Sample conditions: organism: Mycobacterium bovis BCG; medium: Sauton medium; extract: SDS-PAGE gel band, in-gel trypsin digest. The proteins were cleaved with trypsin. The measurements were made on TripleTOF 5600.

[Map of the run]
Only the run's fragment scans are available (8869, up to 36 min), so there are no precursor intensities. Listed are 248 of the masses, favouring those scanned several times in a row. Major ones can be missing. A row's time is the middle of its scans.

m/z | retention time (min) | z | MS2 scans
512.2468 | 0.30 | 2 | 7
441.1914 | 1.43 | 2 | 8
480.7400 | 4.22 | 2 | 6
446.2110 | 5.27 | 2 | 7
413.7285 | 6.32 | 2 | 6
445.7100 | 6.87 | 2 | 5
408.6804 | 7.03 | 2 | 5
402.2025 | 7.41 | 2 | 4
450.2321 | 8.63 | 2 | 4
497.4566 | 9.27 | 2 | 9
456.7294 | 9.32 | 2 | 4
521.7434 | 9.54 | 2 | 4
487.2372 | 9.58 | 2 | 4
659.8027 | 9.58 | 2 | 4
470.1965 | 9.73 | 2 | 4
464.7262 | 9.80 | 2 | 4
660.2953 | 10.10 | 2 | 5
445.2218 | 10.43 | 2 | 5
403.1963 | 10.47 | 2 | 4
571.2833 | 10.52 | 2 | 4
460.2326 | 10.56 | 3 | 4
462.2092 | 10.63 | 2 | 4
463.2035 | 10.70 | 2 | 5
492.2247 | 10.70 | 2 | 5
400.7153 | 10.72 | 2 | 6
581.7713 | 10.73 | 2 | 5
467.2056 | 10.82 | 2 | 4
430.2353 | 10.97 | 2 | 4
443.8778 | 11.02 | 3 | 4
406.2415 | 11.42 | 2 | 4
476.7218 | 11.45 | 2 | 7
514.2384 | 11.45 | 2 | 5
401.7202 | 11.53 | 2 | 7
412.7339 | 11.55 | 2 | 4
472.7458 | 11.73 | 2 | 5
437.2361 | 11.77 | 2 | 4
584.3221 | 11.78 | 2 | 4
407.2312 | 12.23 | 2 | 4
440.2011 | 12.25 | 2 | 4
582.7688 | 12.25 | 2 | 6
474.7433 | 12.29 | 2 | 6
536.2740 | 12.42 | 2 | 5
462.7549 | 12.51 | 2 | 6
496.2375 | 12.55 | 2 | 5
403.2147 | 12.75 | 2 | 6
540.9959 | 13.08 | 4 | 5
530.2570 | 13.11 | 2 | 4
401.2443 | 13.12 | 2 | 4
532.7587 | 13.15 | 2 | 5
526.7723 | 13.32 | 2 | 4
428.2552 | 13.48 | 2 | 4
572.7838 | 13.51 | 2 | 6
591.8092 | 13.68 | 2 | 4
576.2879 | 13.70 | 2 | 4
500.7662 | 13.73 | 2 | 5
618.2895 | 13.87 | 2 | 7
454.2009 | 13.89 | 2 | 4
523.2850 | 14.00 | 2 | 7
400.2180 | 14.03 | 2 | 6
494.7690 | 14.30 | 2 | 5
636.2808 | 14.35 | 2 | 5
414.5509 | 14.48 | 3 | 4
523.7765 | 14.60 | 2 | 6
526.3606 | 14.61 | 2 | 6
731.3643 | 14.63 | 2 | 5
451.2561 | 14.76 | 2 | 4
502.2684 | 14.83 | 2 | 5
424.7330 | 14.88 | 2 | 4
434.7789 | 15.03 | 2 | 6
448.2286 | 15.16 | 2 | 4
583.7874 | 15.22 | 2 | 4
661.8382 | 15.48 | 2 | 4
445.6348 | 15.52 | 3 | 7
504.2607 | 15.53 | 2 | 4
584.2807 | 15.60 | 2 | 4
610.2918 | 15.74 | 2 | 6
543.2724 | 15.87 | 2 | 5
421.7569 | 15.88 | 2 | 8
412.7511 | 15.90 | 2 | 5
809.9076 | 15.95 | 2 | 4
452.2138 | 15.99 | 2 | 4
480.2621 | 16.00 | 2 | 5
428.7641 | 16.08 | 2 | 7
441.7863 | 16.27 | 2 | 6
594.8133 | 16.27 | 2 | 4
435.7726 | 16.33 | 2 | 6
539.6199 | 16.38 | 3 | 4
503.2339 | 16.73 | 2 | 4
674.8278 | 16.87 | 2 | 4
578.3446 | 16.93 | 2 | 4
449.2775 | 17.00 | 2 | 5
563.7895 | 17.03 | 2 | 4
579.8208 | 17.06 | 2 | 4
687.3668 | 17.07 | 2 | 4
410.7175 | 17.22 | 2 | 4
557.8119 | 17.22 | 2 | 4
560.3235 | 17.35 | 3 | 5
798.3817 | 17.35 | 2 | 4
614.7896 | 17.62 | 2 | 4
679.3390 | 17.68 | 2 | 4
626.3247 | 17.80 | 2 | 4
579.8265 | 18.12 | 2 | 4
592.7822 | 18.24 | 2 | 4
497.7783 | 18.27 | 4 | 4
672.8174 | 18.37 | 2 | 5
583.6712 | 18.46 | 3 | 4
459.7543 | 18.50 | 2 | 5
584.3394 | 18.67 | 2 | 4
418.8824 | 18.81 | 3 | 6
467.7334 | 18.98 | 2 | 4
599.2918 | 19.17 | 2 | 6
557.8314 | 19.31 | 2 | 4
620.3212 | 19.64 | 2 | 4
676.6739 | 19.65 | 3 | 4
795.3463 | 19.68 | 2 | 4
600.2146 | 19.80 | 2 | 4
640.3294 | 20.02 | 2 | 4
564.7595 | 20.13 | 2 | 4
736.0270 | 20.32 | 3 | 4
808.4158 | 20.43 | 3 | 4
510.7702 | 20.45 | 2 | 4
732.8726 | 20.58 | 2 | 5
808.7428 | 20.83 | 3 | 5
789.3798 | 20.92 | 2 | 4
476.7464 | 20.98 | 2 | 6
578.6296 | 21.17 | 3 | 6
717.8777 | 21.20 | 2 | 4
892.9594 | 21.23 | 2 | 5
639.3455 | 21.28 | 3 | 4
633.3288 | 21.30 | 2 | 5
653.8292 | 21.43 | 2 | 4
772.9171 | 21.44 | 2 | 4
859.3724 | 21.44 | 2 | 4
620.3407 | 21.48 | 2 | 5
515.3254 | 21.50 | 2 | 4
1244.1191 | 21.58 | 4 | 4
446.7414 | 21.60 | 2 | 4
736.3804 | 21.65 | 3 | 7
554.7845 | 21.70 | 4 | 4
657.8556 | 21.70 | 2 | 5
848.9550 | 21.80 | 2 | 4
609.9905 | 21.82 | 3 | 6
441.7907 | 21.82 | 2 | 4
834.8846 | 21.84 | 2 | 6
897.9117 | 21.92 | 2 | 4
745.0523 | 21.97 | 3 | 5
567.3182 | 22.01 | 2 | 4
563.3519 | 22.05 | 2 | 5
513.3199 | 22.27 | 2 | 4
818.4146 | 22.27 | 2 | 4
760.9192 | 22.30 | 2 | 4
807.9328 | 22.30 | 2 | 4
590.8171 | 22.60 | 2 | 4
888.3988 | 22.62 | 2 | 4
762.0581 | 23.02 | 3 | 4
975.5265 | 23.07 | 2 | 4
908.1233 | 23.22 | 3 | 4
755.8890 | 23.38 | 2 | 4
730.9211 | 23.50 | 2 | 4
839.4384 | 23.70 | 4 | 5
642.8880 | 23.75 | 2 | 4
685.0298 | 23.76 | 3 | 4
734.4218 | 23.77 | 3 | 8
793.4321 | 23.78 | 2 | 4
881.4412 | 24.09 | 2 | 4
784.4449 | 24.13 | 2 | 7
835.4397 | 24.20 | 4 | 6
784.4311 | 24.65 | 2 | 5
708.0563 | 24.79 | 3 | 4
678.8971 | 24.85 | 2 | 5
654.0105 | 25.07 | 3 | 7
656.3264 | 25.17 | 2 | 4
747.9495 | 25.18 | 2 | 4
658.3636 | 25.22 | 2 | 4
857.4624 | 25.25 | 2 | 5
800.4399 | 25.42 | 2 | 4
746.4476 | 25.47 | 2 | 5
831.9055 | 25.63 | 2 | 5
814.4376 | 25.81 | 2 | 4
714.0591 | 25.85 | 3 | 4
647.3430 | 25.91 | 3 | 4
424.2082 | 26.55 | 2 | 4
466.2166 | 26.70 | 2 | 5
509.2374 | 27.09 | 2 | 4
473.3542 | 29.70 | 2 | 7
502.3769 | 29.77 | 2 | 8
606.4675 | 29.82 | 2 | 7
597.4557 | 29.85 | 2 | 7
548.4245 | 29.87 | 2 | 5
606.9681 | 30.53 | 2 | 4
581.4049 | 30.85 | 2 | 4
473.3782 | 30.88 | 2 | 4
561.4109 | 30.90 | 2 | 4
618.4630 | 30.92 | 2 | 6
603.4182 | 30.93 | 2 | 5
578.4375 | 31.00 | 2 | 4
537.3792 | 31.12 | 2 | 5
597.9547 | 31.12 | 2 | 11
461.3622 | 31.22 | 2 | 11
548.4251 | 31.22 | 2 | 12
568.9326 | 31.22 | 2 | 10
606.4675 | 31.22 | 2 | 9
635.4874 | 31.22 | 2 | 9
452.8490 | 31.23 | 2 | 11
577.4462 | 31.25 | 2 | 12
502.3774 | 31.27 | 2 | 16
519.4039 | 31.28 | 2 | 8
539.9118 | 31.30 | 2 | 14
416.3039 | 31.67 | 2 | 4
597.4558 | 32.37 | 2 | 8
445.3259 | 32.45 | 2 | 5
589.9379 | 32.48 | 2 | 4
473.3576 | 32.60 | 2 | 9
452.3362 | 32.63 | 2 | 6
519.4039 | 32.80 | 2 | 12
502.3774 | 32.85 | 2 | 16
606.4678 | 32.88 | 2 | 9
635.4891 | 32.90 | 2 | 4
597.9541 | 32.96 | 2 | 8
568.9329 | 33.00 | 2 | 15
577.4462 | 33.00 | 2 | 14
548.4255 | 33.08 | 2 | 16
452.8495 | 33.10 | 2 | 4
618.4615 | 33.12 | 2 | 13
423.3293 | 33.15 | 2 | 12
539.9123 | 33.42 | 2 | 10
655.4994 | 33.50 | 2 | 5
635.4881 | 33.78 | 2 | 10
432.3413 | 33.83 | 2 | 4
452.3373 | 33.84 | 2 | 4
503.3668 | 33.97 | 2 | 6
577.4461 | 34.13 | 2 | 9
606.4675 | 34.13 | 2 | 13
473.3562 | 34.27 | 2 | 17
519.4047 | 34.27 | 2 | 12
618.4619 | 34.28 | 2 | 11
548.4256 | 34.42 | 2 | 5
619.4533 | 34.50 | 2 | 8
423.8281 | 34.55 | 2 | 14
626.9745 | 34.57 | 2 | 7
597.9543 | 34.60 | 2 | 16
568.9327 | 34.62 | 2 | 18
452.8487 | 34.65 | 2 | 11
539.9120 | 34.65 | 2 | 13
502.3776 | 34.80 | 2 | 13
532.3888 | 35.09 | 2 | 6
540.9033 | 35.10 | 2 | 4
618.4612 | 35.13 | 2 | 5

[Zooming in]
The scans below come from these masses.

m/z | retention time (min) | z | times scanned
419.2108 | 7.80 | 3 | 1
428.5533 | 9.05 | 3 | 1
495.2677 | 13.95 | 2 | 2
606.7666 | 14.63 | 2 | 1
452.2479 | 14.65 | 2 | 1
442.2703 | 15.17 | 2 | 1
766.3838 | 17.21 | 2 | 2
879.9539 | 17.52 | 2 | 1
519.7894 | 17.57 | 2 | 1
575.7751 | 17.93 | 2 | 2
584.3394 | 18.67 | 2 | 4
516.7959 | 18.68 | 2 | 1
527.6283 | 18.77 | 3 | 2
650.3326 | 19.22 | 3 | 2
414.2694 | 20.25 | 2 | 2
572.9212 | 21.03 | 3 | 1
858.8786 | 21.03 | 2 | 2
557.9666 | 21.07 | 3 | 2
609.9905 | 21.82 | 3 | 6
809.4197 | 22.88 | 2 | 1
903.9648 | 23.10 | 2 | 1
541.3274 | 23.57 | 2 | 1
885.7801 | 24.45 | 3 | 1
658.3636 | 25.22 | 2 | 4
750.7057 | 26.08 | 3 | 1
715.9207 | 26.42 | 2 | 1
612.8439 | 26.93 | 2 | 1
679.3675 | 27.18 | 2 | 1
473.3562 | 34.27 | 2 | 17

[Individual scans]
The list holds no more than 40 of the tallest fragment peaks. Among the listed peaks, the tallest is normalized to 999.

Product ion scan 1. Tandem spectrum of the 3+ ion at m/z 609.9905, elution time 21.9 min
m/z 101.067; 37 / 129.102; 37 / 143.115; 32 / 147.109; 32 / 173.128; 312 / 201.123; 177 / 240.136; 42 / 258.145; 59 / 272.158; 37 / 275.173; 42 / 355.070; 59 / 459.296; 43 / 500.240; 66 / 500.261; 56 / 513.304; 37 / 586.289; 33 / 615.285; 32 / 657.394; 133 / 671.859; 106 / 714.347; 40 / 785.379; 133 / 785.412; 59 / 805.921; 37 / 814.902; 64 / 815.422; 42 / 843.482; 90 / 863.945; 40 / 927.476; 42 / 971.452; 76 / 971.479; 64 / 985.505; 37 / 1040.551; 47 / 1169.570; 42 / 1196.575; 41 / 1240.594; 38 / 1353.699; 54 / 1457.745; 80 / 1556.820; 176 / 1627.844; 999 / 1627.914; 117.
Sequences that fit:
1) TVAVDLRDDWPTALQK | confident, 99%
Assignments:
1627.844,y14
173.128,a2
201.123,b2
1556.820,y13
657.394,y6
671.859,y11^2
843.482,y7
1457.745,y12
258.145,y2-NH3
459.296,y4
275.173,y2
863.945,y15^2
272.158,b3
985.505,b9
129.102,y1-H2O
805.921,y14-NH3^2
586.289,b10^2

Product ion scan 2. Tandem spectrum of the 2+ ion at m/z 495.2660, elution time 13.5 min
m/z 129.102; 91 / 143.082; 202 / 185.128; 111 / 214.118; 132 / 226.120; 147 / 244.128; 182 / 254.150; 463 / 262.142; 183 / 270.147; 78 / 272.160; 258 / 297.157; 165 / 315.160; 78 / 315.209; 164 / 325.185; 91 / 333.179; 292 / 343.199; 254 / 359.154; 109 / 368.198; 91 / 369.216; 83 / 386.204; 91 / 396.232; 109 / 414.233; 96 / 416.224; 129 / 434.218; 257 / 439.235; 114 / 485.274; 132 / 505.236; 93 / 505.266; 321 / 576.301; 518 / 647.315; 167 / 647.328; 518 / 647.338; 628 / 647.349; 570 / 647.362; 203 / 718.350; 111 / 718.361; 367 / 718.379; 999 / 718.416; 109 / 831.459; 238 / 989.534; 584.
Sequences that fit:
1) ASLAAAATADK | confident, 99%
Assignments:
718.379,y8
647.338,y7
989.534,p
576.301,y6
254.150,b3-H2O
505.266,y5
333.179,y3
272.160,b3
434.218,y4
343.199,b4
831.459,y9
143.082,int(AA)
262.142,y2
244.128,y2-H2O
214.118,int(AAA)
485.274,b6
185.128,int(LA)
396.232,b5-H2O
414.233,b5
129.102,y1-H2O
325.185,b4-H2O

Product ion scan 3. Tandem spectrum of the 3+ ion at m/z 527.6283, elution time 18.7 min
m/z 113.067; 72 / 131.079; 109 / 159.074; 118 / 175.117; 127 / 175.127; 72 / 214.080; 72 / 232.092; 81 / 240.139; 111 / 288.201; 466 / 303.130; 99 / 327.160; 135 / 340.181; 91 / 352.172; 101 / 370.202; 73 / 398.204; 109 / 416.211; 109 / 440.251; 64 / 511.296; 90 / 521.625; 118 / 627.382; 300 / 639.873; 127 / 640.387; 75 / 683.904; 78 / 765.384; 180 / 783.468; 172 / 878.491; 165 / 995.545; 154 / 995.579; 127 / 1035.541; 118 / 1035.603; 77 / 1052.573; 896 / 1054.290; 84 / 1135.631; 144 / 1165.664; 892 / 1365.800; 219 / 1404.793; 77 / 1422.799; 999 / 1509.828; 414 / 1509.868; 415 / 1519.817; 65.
Sequences that fit:
1) ASGSLLGPDRPIELR | confident, 99%
Assignments:
1422.799,y13
1052.573,y9
1165.664,y10
288.201,y2
1509.828,y14
627.382,y5
1365.800,y12
783.468,y6
175.117,y1
639.873,y11^2
995.579,y8
521.625,p-H2O^3
159.074,b2
1035.541,y9-NH3
398.204,b5-H2O
131.079,a2
416.211,b5
303.130,b4
511.296,b6-H2O
232.092,int(SGS)
1404.793,y13-H2O
214.080,int(SGS-H2O)

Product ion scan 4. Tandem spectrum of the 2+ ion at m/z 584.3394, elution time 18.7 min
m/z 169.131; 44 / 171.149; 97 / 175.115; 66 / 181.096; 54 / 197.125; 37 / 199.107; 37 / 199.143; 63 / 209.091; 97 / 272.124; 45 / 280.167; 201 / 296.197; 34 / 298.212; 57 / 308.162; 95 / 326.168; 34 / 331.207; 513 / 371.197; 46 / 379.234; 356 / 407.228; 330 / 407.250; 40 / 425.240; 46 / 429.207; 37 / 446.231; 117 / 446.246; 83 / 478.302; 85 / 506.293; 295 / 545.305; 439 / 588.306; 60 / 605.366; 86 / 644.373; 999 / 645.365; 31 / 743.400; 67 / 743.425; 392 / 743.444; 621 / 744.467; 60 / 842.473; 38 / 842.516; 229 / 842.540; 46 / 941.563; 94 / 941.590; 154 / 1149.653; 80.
Sequences that fit:
1) EPVVVVVDGVR | confident, 99%
Assignments:
644.373,y6
743.444,y7
331.207,y3
545.305,y5
407.228,b4-H2O
506.293,b5-H2O
842.516,y8
941.590,y9
446.231,y4
209.091,b2-H2O
171.149,int(VV-CO)
308.162,b3-H2O
605.366,b6-H2O
199.143,int(VV)
298.212,int(VVV)
425.240,b4
272.124,int(VDG)
199.107,a2
429.207,y4-NH3
296.197,int(PVV)
326.168,b3

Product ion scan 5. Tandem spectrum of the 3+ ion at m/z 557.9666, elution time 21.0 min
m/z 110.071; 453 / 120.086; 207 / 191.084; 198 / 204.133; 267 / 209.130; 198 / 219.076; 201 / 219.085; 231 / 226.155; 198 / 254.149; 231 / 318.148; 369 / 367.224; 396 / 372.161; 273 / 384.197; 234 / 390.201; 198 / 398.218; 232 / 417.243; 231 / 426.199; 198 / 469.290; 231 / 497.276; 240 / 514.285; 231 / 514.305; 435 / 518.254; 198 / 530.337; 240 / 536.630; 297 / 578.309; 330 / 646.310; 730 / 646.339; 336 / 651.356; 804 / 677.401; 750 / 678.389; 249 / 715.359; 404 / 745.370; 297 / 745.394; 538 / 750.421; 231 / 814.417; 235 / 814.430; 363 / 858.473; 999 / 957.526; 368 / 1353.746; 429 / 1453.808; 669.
Sequences that fit:
1) M[Oxidation]AVLFHVLVGAQDAGK | confident, 99%
Assignments:
858.473,y9
651.356,b6-CH4SO
646.310,y7
1453.808,y14
745.394,y8
110.071,imm(H)
514.305,b5-CH4SO
715.359,b6
318.148,b3
957.526,y10
814.430,b7
578.309,b5
536.630,p-CH4SO^3
204.133,y2
398.218,int(LFH)
254.149,b3-CH4SO
219.076,b2
191.084,a2
390.201,y4
518.254,y5

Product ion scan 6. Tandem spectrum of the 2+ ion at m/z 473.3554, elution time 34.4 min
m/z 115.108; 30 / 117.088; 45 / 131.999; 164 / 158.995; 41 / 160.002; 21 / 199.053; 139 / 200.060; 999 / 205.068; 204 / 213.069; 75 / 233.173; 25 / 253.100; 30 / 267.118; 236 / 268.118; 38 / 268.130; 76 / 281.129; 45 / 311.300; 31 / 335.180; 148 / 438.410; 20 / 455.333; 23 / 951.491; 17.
Sequences that fit: unassigned

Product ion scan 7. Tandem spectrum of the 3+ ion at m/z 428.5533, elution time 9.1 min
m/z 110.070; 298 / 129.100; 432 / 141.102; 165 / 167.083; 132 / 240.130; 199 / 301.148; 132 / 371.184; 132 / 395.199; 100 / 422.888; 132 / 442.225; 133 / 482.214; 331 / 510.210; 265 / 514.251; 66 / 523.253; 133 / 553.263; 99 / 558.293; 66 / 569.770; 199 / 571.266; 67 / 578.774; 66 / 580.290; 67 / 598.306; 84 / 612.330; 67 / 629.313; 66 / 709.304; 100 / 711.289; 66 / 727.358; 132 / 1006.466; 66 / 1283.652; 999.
Sequences that fit:
1) KQFGGHAEKPAN | fairly confident, 90%
Assignments:
1283.652,p
110.070,imm(H)
240.130,b2-NH3
569.770,y11-NH3^2
301.148,y3
514.251,y10^2
558.293,y5

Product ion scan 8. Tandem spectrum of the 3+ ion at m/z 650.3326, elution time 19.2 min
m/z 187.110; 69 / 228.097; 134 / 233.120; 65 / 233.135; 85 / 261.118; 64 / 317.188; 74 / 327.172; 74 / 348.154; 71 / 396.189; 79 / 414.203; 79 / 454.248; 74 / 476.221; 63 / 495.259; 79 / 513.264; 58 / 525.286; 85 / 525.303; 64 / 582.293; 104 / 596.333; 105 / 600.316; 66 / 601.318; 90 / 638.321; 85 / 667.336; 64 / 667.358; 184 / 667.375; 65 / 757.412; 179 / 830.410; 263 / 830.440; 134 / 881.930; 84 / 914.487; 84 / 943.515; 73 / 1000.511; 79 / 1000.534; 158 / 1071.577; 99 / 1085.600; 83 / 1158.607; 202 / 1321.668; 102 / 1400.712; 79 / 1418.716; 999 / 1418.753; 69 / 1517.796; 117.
Sequences that fit:
1) VSTGSVPYSAGLYAAAHAAR | confident, 99%
Assignments:
1418.716,y14
1158.607,y12
667.358,y7
1000.534,y10
830.440,y8
1517.796,y15
596.333,y6
1321.668,y13
1071.577,y11
525.286,y5
881.930,y18^2
1400.712,y14-H2O
414.203,b5-H2O
454.248,y4
317.188,y3
327.172,b4-H2O
943.515,y9
348.154,int(PYS)
187.110,b2
513.264,b6-H2O

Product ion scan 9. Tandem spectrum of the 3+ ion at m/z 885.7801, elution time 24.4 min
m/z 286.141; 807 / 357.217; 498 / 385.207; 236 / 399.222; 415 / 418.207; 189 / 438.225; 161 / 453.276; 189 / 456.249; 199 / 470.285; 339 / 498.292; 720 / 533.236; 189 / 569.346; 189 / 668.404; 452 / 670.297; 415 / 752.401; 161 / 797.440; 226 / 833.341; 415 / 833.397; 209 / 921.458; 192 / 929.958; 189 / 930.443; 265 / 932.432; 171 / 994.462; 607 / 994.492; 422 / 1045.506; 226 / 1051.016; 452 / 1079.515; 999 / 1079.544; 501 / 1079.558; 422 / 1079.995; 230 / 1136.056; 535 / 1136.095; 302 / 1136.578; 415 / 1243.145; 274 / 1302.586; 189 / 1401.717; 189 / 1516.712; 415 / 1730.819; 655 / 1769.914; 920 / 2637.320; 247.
Sequences that fit:
1) VADVLGIEQTIDVQELVYHDQDR | confident, 99%
Assignments:
1079.515,y18^2
286.141,b3
498.292,b5
1730.819,y14
994.462,y16^2
1136.056,y19^2
668.404,b7
1051.016,y17^2
833.341,y6
399.222,int(ADVL)
670.297,y5
1516.712,y12
385.207,b4
797.440,b8
1045.506,y8
929.958,y15^2
418.207,y3
533.236,y4
1302.586,y10
932.432,y7

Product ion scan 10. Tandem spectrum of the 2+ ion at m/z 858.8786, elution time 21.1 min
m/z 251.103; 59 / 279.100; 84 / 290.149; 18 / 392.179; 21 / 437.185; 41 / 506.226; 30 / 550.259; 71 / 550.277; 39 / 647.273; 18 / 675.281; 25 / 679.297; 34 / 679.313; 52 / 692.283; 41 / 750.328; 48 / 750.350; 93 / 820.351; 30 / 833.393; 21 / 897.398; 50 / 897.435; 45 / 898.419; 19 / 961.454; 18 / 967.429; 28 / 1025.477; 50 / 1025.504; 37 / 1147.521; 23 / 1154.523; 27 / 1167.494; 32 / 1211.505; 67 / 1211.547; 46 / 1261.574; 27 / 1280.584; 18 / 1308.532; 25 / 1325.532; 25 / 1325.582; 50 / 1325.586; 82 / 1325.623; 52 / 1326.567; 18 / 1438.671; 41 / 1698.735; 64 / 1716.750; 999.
Sequences that fit:
1) DYINGEQFAELM[Oxidation]DR | confident, 99%
Assignments:
750.350,y6
279.100,b2
550.259,y4
251.103,a2
679.313,y5
1025.477,y8
1325.582,y11
1211.547,y10
897.435,y7
437.185,y3
692.283,b6
1438.671,y12
1167.494,b10
506.226,b4
820.351,b7
967.429,b8
1154.523,y9
392.179,b3
290.149,y2
1280.584,b11

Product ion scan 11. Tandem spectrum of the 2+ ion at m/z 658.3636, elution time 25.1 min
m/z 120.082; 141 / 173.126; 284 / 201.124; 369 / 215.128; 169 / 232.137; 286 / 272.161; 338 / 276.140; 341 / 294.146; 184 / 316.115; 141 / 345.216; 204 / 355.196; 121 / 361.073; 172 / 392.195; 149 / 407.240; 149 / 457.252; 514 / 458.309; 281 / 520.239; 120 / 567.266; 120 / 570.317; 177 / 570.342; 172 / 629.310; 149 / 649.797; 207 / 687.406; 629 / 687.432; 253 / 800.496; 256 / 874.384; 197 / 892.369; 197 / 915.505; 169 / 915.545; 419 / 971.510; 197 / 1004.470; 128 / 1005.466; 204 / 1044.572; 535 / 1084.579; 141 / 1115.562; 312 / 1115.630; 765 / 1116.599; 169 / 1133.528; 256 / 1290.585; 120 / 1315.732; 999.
Sequences that fit:
1) SIAEDITQLIGR | confident, 99%
Assignments:
687.406,y6
1044.572,y9
201.124,b2
272.161,b3
232.137,y2
173.126,a2
458.309,y4
800.496,y7
971.510,b9
629.310,b6
316.115,int(AED)
1084.579,b10

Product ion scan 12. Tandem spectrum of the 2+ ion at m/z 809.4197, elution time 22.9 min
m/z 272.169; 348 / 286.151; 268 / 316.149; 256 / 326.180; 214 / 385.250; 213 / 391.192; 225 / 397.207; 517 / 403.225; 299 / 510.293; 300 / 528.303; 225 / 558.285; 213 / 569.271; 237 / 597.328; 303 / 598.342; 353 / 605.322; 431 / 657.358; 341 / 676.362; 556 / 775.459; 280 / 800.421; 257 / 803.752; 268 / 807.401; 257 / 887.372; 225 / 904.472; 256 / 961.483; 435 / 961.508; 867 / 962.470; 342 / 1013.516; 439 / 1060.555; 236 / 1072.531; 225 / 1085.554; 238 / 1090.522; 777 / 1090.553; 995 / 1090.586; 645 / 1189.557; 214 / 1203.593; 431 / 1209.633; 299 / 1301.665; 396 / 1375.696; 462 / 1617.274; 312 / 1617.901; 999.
Sequences that fit:
1) EITALEGEVATLSER | confident, 99%
Assignments:
1090.522,y10
676.362,y6
397.207,b4-H2O
1375.696,y13
1013.516,b10
961.483,y9
605.322,y5
657.358,b6
510.293,b5-H2O
1209.633,b12-H2O
286.151,y2-H2O
800.421,p-H2O^2
904.472,y8
391.192,y3
528.303,b5
1072.531,y10-H2O

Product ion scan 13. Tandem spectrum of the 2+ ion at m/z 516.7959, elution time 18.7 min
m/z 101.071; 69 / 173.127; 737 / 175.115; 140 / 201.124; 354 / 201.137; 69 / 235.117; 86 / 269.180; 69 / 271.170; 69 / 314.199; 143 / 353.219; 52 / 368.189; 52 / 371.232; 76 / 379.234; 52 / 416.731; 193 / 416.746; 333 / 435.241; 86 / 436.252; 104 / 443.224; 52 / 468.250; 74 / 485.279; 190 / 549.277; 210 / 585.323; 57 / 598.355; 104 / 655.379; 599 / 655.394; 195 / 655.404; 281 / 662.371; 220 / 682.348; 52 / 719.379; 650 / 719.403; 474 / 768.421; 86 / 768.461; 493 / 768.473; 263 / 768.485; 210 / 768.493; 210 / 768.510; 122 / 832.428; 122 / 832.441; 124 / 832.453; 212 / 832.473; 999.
Sequences that fit:
1) TVIGLNM[Oxidation]LR | confident, 99%
Assignments:
832.473,y7
173.127,a2
719.379,y6
201.124,b2
416.746,y7^2
768.473,y7-CH4SO
662.371,y5
549.277,y4
655.394,y6-CH4SO
175.115,y1
598.355,b6
435.241,y3
371.232,b4
353.219,b4-H2O

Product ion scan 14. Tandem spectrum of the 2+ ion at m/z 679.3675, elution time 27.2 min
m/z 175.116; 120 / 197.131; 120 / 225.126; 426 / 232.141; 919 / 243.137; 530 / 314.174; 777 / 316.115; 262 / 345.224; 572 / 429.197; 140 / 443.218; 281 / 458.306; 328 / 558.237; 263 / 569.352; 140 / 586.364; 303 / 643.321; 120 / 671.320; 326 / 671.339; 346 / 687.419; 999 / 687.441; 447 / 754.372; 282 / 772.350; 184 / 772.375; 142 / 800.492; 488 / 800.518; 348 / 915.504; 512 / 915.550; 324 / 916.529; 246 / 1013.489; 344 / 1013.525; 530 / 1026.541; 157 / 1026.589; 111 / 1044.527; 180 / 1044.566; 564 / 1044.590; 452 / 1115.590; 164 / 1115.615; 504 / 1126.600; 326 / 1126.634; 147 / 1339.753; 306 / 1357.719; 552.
Compared with scan 11, the neutral mass is about 42.01 Da heavier. The peaks in common include that scan's y2, y4, y6, y7 and y9. Moved by the same mass: scan 11's b2 to 243.137, b3 to 314.174, b6 to 671.320, b9 to 1013.525, b10 to 1126.600.
Sequences that fit:
1) [Acetyl]-SIAEDITQLIGR | confident, 99%
Assignments:
687.419,y6
232.141,y2
314.174,b3
345.224,y3
1044.566,y9
243.137,b2
1013.525,b9
1115.615,y10
800.492,y7
225.126,b2-H2O
458.306,y4
671.320,b6
1126.600,b10
586.364,y5
754.372,b7-H2O
443.218,b4
558.237,b5
316.115,int(AED)
1026.541,y9-H2O
772.375,b7
429.197,int(IAED)
175.116,y1

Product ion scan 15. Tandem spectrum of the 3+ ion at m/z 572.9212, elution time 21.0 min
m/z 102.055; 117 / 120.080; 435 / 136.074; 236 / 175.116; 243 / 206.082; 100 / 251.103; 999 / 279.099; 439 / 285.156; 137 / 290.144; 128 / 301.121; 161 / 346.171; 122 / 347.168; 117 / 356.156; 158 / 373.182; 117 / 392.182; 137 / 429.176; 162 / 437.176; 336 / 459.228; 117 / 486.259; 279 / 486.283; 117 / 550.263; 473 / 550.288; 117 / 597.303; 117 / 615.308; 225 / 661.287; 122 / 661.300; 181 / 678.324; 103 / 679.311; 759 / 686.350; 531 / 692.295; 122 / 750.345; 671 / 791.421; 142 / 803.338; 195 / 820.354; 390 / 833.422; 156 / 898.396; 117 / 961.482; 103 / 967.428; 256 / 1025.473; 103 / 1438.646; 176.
Same neutral mass as scan 10, in a different charge state and at about the same time. Recurring here: scan 10's b8, y2, y3, y4, y5, y6, y8 and y12.
Sequences that fit:
1) DYINGEQFAELM[Oxidation]DR | confident, 99%
Assignments:
251.103,a2
679.311,y5
750.345,y6
686.350,y6-CH4SO
550.263,y4
279.099,b2
120.080,imm(F)
820.354,b7
437.176,y3
967.428,b8
175.116,y1
136.074,imm(Y)
615.308,y5-CH4SO
661.300,y5-H2O
1438.646,y12
429.176,int(NGEQ)
833.422,y7-CH4SO
285.156,int(ING)
392.182,b3
290.144,y2
692.295,b6
102.055,imm(E)
373.182,y3-CH4SO
1025.473,y8

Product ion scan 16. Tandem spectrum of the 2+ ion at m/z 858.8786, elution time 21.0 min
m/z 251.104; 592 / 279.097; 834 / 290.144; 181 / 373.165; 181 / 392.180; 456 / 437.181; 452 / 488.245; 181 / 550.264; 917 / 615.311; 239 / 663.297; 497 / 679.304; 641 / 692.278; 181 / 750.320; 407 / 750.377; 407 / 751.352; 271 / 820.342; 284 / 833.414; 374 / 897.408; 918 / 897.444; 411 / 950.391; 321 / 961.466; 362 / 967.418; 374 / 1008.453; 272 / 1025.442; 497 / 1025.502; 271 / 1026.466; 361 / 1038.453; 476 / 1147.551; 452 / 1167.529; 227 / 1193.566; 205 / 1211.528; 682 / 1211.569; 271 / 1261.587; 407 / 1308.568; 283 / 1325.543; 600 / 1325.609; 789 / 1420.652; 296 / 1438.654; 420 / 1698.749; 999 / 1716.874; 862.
Same precursor as scan 10 and at about the same time. Recurring here: that scan's b7, b8, y2, y3, y4, y5, y10 and y12.
Sequences that fit:
1) DYINGEQFAELM[Oxidation]DR | confident, 99%
Assignments:
897.408,y7
550.264,y4
279.097,b2
1211.528,y10
679.304,y5
251.104,a2
663.297,y11^2
1038.453,b9
392.180,b3
437.181,y3
1438.654,y12
967.418,b8
833.414,y7-CH4SO
961.466,y8-CH4SO
950.391,b8-NH3
1420.652,y12-H2O
820.342,b7
1008.453,y8-NH3
615.311,y5-CH4SO
692.278,b6
290.144,y2

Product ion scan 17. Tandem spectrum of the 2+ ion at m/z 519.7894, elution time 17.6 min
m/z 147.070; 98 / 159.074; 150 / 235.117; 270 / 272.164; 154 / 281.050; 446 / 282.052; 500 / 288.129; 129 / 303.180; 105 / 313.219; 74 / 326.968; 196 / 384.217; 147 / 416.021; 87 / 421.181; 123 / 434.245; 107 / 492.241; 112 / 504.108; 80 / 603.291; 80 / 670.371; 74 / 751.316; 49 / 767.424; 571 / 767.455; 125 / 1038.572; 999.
Sequences that fit:
1) TGLPHVTWK | confident, 98%
Assignments:
767.424,y6
272.164,b3
159.074,b2
384.217,y6^2
434.245,y3
303.180,b6^2
670.371,y5

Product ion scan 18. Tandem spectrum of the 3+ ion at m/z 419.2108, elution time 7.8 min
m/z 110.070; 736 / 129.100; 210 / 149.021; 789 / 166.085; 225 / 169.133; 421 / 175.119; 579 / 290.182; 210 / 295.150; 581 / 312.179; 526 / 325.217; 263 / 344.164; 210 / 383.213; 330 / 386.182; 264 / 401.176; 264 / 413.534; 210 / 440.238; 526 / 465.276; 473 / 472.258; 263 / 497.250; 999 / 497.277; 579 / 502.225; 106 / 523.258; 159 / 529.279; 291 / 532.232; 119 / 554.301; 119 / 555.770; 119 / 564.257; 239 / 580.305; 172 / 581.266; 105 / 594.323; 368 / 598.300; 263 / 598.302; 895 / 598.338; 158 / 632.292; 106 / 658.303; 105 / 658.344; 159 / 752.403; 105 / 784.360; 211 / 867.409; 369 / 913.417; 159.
Sequences that fit:
1) KPVM[Oxidation]GETGGAHR | confident, 99%
Assignments:
497.250,y5
598.302,y6
110.070,imm(H)
295.150,y2-NH3
175.119,y1
312.179,y2
440.238,y4
465.276,b5-CH4SO
594.323,b6-CH4SO
383.213,y3
529.279,b5
472.258,b4
564.257,y11^2
784.360,y8
344.164,y10^3
413.534,p-NH3^3
580.305,y6-H2O

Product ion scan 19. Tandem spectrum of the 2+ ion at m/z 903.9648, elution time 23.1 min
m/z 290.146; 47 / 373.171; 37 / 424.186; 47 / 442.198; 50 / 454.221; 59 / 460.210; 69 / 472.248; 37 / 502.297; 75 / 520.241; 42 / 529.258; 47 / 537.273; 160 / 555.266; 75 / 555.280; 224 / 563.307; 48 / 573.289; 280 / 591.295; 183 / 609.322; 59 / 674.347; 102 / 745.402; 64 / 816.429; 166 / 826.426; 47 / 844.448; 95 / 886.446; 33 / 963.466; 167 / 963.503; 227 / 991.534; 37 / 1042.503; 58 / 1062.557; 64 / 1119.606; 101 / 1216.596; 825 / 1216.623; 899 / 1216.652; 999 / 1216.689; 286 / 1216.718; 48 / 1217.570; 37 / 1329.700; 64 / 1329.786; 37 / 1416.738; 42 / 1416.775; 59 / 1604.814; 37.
Sequences that fit:
1) TTSTSLPGVFAAGDLVDR | confident, 99%
Assignments:
1216.623,y12
573.289,b6-H2O
963.503,y9
591.295,b6
816.429,y8
674.347,y6
844.448,b9
502.297,y4
460.210,b5-H2O
1329.700,y13
1062.557,b11
563.307,a6
290.146,y2
826.426,b9-H2O
1416.738,y14
373.171,b4-H2O
1604.814,y16

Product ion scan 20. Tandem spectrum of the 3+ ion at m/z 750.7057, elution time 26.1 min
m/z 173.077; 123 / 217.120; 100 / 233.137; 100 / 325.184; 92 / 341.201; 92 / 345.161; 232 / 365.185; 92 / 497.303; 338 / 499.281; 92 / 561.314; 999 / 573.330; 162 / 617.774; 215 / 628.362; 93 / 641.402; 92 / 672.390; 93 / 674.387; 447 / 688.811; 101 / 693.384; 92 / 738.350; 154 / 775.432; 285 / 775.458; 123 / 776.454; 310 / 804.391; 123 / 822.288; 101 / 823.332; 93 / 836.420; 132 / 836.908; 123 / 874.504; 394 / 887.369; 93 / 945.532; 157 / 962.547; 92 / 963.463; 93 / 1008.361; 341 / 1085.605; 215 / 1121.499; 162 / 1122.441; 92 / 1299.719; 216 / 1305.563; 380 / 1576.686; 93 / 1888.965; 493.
Sequences that fit:
1) MSDPDM[Dioxidation]IEGIIAAVTIPVM[Oxidation]AK | doubtful, 20%
2) M[Dioxidation]SDPDMIEGIIAAVTIPVM[Oxidation]AK | doubtful, 15%
3) something else | leaning, 65%
Assignments, taking the likeliest candidate:
561.314,y5
674.387,y6
874.504,y8
1305.563,b12
1008.361,b9
497.303,y5-CH4SO
775.432,y7
945.532,y9
822.288,b7
1576.686,b15
365.185,y3

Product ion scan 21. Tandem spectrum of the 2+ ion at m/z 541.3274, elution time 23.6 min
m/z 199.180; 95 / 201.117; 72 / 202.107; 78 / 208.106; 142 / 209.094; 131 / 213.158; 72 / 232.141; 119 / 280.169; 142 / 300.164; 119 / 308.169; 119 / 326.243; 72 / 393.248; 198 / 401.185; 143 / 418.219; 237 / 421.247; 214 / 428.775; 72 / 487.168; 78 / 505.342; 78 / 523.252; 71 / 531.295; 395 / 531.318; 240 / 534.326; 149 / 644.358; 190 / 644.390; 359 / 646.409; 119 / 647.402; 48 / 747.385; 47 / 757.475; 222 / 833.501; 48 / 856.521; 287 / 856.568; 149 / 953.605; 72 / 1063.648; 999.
Sequences that fit:
1) QPVLLIWGR | confident, 99%
Assignments:
644.390,y5
418.219,y3
757.475,y6
421.247,b4-NH3
534.326,b5-NH3
208.106,b2-H2O
209.094,b2-NH3
232.141,y2
326.243,int(VLL)
428.775,y7^2
953.605,y8
833.501,b7-NH3

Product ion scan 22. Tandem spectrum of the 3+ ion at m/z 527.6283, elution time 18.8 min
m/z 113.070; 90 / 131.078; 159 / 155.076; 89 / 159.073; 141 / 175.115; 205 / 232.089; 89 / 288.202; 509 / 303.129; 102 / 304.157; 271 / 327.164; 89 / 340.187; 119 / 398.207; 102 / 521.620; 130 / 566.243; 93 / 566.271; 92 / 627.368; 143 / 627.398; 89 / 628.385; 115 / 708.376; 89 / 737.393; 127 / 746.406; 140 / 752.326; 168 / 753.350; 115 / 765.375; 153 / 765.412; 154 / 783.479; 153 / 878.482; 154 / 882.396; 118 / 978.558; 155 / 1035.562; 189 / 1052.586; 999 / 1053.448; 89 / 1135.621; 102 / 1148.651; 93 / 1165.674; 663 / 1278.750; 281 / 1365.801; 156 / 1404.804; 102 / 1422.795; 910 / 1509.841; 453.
The same precursor as scan 3 and at about the same time. Shared peaks include scan 3's b4, y2, y6, y9, y10, y12, y13 and y14.
Sequences that fit:
1) ASGSLLGPDRPIELR | confident, 99%
Assignments:
1052.586,y9
1422.795,y13
1165.674,y10
288.202,y2
1509.841,y14
1278.750,y11
1035.562,y9-NH3
1365.801,y12
783.479,y6
746.406,y14-H2O^2
521.620,p-H2O^3
340.187,int(PIE)
303.129,b4
398.207,b5-H2O
1404.804,y13-H2O
1148.651,y10-NH3

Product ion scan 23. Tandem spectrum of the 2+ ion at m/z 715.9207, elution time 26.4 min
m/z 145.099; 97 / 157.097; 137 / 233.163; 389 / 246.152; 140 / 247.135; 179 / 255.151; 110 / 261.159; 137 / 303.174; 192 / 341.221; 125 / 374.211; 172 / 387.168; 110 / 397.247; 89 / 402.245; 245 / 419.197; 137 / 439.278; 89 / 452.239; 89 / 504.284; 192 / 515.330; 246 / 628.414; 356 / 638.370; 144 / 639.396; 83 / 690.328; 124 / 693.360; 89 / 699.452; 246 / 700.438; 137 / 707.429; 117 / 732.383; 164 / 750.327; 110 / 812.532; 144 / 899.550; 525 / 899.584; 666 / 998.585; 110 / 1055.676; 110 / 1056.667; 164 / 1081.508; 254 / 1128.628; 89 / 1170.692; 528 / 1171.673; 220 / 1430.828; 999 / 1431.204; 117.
Sequences that fit:
1) IFDGVSLALLVGAR | confident, 99%
Assignments:
1430.828,p
1170.692,y12
899.550,y9
233.163,a2
628.414,y6
515.330,y5
699.452,y7
402.245,y4
303.174,y3
732.383,b7
812.532,y8
246.152,y2
157.097,int(GV)
261.159,b2
1055.676,y11

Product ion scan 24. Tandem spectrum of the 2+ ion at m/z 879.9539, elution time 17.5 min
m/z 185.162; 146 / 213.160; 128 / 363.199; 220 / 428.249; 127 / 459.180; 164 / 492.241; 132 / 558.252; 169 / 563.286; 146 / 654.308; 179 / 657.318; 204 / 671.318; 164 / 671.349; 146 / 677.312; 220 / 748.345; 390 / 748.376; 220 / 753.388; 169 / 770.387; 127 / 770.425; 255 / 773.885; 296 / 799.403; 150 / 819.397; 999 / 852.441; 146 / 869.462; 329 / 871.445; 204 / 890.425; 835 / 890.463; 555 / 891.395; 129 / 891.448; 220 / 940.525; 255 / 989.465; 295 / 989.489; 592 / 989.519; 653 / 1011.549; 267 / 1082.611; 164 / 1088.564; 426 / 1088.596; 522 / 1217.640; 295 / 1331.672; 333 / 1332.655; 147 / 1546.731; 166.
Sequences that fit:
1) LVSQNEVVAAANAESTR | confident, 99%
Assignments:
819.397,y8
890.425,y9
989.489,y10
1088.564,y11
748.345,y7
1331.672,y13
869.462,b8
773.885,y15^2
1011.549,b10
940.525,b9
363.199,y3
677.312,y6
657.318,y13-H2O^2
871.445,p-NH3^2
654.308,b6-NH3
753.388,b7-NH3
1546.731,y15
459.180,int(SQNE)
185.162,a2
563.286,y5
671.349,b6
852.441,b8-NH3
492.241,y4
213.160,b2
428.249,b4

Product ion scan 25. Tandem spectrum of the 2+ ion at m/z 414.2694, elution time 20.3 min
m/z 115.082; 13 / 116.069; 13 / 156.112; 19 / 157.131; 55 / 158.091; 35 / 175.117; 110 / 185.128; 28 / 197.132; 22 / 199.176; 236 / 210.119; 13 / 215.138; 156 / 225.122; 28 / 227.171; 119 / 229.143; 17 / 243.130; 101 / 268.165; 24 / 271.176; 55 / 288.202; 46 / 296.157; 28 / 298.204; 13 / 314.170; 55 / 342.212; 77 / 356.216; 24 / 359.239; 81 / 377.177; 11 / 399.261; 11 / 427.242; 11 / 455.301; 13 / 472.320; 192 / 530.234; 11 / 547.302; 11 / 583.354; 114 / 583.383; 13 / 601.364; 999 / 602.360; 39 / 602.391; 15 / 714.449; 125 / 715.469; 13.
Sequences that fit:
1) LIELALR | confident, 99%
Assignments:
601.364,y5
199.176,a2
472.320,y4
215.138,int(IE-CO)
714.449,y6
227.171,b2
583.354,y5-H2O
175.117,y1
243.130,int(IE)
359.239,y3
342.212,y3-NH3
157.131,int(LA-CO)
271.176,y2-NH3
314.170,int(ELA)
288.202,y2
158.091,y1-NH3
185.128,int(LA)
296.157,int(ELA-H2O)
225.122,int(IE-H2O)
356.216,b3
455.301,y4-NH3

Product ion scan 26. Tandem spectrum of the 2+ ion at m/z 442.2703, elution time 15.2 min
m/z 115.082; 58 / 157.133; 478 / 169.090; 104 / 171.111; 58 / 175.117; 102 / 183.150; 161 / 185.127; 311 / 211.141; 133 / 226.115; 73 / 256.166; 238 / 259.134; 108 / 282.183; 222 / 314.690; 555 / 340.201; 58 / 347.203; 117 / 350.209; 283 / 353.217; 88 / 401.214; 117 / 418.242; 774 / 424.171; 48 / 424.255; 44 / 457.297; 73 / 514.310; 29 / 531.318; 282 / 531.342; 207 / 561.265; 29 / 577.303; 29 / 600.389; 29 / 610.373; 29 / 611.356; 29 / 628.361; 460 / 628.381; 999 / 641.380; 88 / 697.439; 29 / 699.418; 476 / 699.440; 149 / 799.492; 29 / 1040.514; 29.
Sequences that fit: unassigned

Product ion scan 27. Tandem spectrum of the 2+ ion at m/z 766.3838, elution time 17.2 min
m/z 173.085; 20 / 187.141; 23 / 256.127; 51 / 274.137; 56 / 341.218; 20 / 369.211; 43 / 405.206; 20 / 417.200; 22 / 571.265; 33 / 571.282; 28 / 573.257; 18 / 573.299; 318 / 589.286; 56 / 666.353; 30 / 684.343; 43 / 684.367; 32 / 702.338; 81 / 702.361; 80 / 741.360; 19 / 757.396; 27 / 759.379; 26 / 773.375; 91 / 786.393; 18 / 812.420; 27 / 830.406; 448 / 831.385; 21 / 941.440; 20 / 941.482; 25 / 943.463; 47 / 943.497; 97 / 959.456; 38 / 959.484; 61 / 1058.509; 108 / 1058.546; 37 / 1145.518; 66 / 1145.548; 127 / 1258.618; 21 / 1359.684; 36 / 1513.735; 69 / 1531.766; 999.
Sequences that fit:
1) TATLSDLGAEPATER | confident, 99%
Assignments:
830.406,y8
573.299,y5
1145.548,y11
1058.509,y10
943.497,y9
773.375,y7
702.338,y6
702.361,b7
589.286,b6
274.137,b3
256.127,b3-H2O
369.211,b4-H2O
684.343,y6-H2O
959.456,b10
1359.684,y13
571.265,b6-H2O
684.367,b7-H2O
812.420,b9-H2O
759.379,b8
1258.618,y12
405.206,y3
941.440,b10-H2O
741.360,b8-H2O

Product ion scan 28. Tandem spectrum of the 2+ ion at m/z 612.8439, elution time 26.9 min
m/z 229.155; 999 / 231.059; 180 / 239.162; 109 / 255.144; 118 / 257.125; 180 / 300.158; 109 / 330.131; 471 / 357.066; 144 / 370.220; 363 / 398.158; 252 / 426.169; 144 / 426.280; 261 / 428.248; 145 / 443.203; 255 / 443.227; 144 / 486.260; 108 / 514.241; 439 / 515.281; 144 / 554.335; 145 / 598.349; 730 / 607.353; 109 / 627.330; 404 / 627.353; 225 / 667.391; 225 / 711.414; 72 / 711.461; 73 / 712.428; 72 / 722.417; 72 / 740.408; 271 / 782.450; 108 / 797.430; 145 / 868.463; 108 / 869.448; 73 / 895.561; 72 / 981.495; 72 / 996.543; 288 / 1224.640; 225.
Sequences that fit:
1) DDVLAILGAQPL | confident, 99%
Assignments:
229.155,y2
598.349,y6
330.131,b3
514.241,b5
627.330,b6
996.543,b10
740.408,b7
443.203,b4
231.059,b2
428.248,y4
797.430,b8
868.463,b9
722.417,b7-H2O
895.561,y9

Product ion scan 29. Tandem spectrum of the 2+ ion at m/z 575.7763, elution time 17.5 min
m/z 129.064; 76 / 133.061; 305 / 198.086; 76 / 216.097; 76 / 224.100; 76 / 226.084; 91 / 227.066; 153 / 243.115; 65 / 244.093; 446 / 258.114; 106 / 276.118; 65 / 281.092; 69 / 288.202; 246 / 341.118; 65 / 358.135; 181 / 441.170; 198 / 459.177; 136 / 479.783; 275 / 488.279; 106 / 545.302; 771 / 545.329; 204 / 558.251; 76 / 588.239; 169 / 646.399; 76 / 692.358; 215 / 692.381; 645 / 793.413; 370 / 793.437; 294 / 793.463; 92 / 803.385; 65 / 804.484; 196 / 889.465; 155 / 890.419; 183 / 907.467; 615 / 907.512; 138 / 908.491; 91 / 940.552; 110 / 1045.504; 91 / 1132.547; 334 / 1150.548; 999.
Sequences that fit:
1) DQNTFGAELR | confident, 99%
Assignments:
1150.548,p
545.302,y5
692.381,y6
907.467,y8
244.093,b2
793.413,y7
288.202,y2
441.170,b4-H2O
890.419,y8-NH3
358.135,b3
588.239,b5-H2O
889.465,y8-H2O
227.066,b2-NH3
459.177,b4
488.279,y4
226.084,b2-H2O
216.097,a2
129.064,int(GA)

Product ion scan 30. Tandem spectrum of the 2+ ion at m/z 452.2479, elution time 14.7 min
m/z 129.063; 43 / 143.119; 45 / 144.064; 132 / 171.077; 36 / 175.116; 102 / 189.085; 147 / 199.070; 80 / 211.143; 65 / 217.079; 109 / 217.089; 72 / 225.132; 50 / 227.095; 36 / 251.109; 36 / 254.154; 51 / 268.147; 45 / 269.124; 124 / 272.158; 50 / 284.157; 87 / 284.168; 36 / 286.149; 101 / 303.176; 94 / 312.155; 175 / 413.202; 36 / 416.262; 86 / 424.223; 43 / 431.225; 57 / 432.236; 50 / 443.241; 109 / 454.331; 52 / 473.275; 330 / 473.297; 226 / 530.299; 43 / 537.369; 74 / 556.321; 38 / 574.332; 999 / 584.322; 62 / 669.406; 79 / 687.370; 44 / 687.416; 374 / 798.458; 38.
Sequences that fit:
1) DTLTGIQR | confident, 99%
Assignments:
574.332,y5
687.416,y6
473.275,y4
312.155,b3-H2O
189.085,a2
443.241,p-H2O^2
217.079,b2
175.116,y1
286.149,y2-NH3
303.176,y2
416.262,y3
199.070,b2-H2O
669.406,y6-H2O
272.158,int(LTG)
556.321,y5-H2O
413.202,b4-H2O

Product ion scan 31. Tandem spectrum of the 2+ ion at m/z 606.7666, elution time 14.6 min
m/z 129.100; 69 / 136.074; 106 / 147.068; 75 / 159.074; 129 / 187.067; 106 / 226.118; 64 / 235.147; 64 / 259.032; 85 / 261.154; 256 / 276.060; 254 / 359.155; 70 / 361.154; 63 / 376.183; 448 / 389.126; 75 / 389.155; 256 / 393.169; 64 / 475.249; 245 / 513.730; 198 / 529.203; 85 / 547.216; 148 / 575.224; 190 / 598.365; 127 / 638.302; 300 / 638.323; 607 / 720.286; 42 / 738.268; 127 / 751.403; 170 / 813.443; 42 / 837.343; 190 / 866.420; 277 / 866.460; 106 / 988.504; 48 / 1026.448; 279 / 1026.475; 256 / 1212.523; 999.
Sequences that fit:
1) GEC[Carbamidomethyl]DIYVDNK | fairly confident, 90%
Assignments:
1212.523,p
638.323,y5
376.183,y3
1026.448,y8
866.420,y7
261.154,y2
475.249,y4
513.730,y8^2
575.224,b5
837.343,b7
751.403,y6
547.216,a5
159.074,a2
738.268,b6
136.074,imm(Y)
359.155,y3-NH3

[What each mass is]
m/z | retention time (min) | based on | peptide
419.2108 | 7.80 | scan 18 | KPVM[Oxidation]GETGGAHR
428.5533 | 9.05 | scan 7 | KQFGGHAEKPAN
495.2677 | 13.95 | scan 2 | ASLAAAATADK
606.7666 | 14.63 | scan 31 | GEC[Carbamidomethyl]DIYVDNK
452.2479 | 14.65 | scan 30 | DTLTGIQR
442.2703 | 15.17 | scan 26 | not assigned
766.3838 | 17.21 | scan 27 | TATLSDLGAEPATER
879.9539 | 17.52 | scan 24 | LVSQNEVVAAANAESTR
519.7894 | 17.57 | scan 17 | TGLPHVTWK
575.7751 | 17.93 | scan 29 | DQNTFGAELR
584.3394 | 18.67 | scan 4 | EPVVVVVDGVR
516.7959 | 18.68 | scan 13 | TVIGLNM[Oxidation]LR
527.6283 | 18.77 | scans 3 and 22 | ASGSLLGPDRPIELR
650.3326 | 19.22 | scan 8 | VSTGSVPYSAGLYAAAHAAR
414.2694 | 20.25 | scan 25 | LIELALR
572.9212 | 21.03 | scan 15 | DYINGEQFAELM[Oxidation]DR
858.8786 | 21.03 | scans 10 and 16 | DYINGEQFAELM[Oxidation]DR
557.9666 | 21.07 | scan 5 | M[Oxidation]AVLFHVLVGAQDAGK
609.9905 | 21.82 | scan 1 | TVAVDLRDDWPTALQK
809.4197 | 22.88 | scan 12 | EITALEGEVATLSER
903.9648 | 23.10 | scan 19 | TTSTSLPGVFAAGDLVDR
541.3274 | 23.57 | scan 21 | QPVLLIWGR
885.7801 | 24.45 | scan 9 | VADVLGIEQTIDVQELVYHDQDR
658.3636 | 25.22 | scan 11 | SIAEDITQLIGR
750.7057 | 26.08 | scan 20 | MSDPDM[Dioxidation]IEGIIAAVTIPVM[Oxidation]AK (only a guess)
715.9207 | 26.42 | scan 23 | IFDGVSLALLVGAR
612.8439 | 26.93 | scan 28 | DDVLAILGAQPL
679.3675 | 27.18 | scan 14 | [Acetyl]-SIAEDITQLIGR
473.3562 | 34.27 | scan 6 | not assigned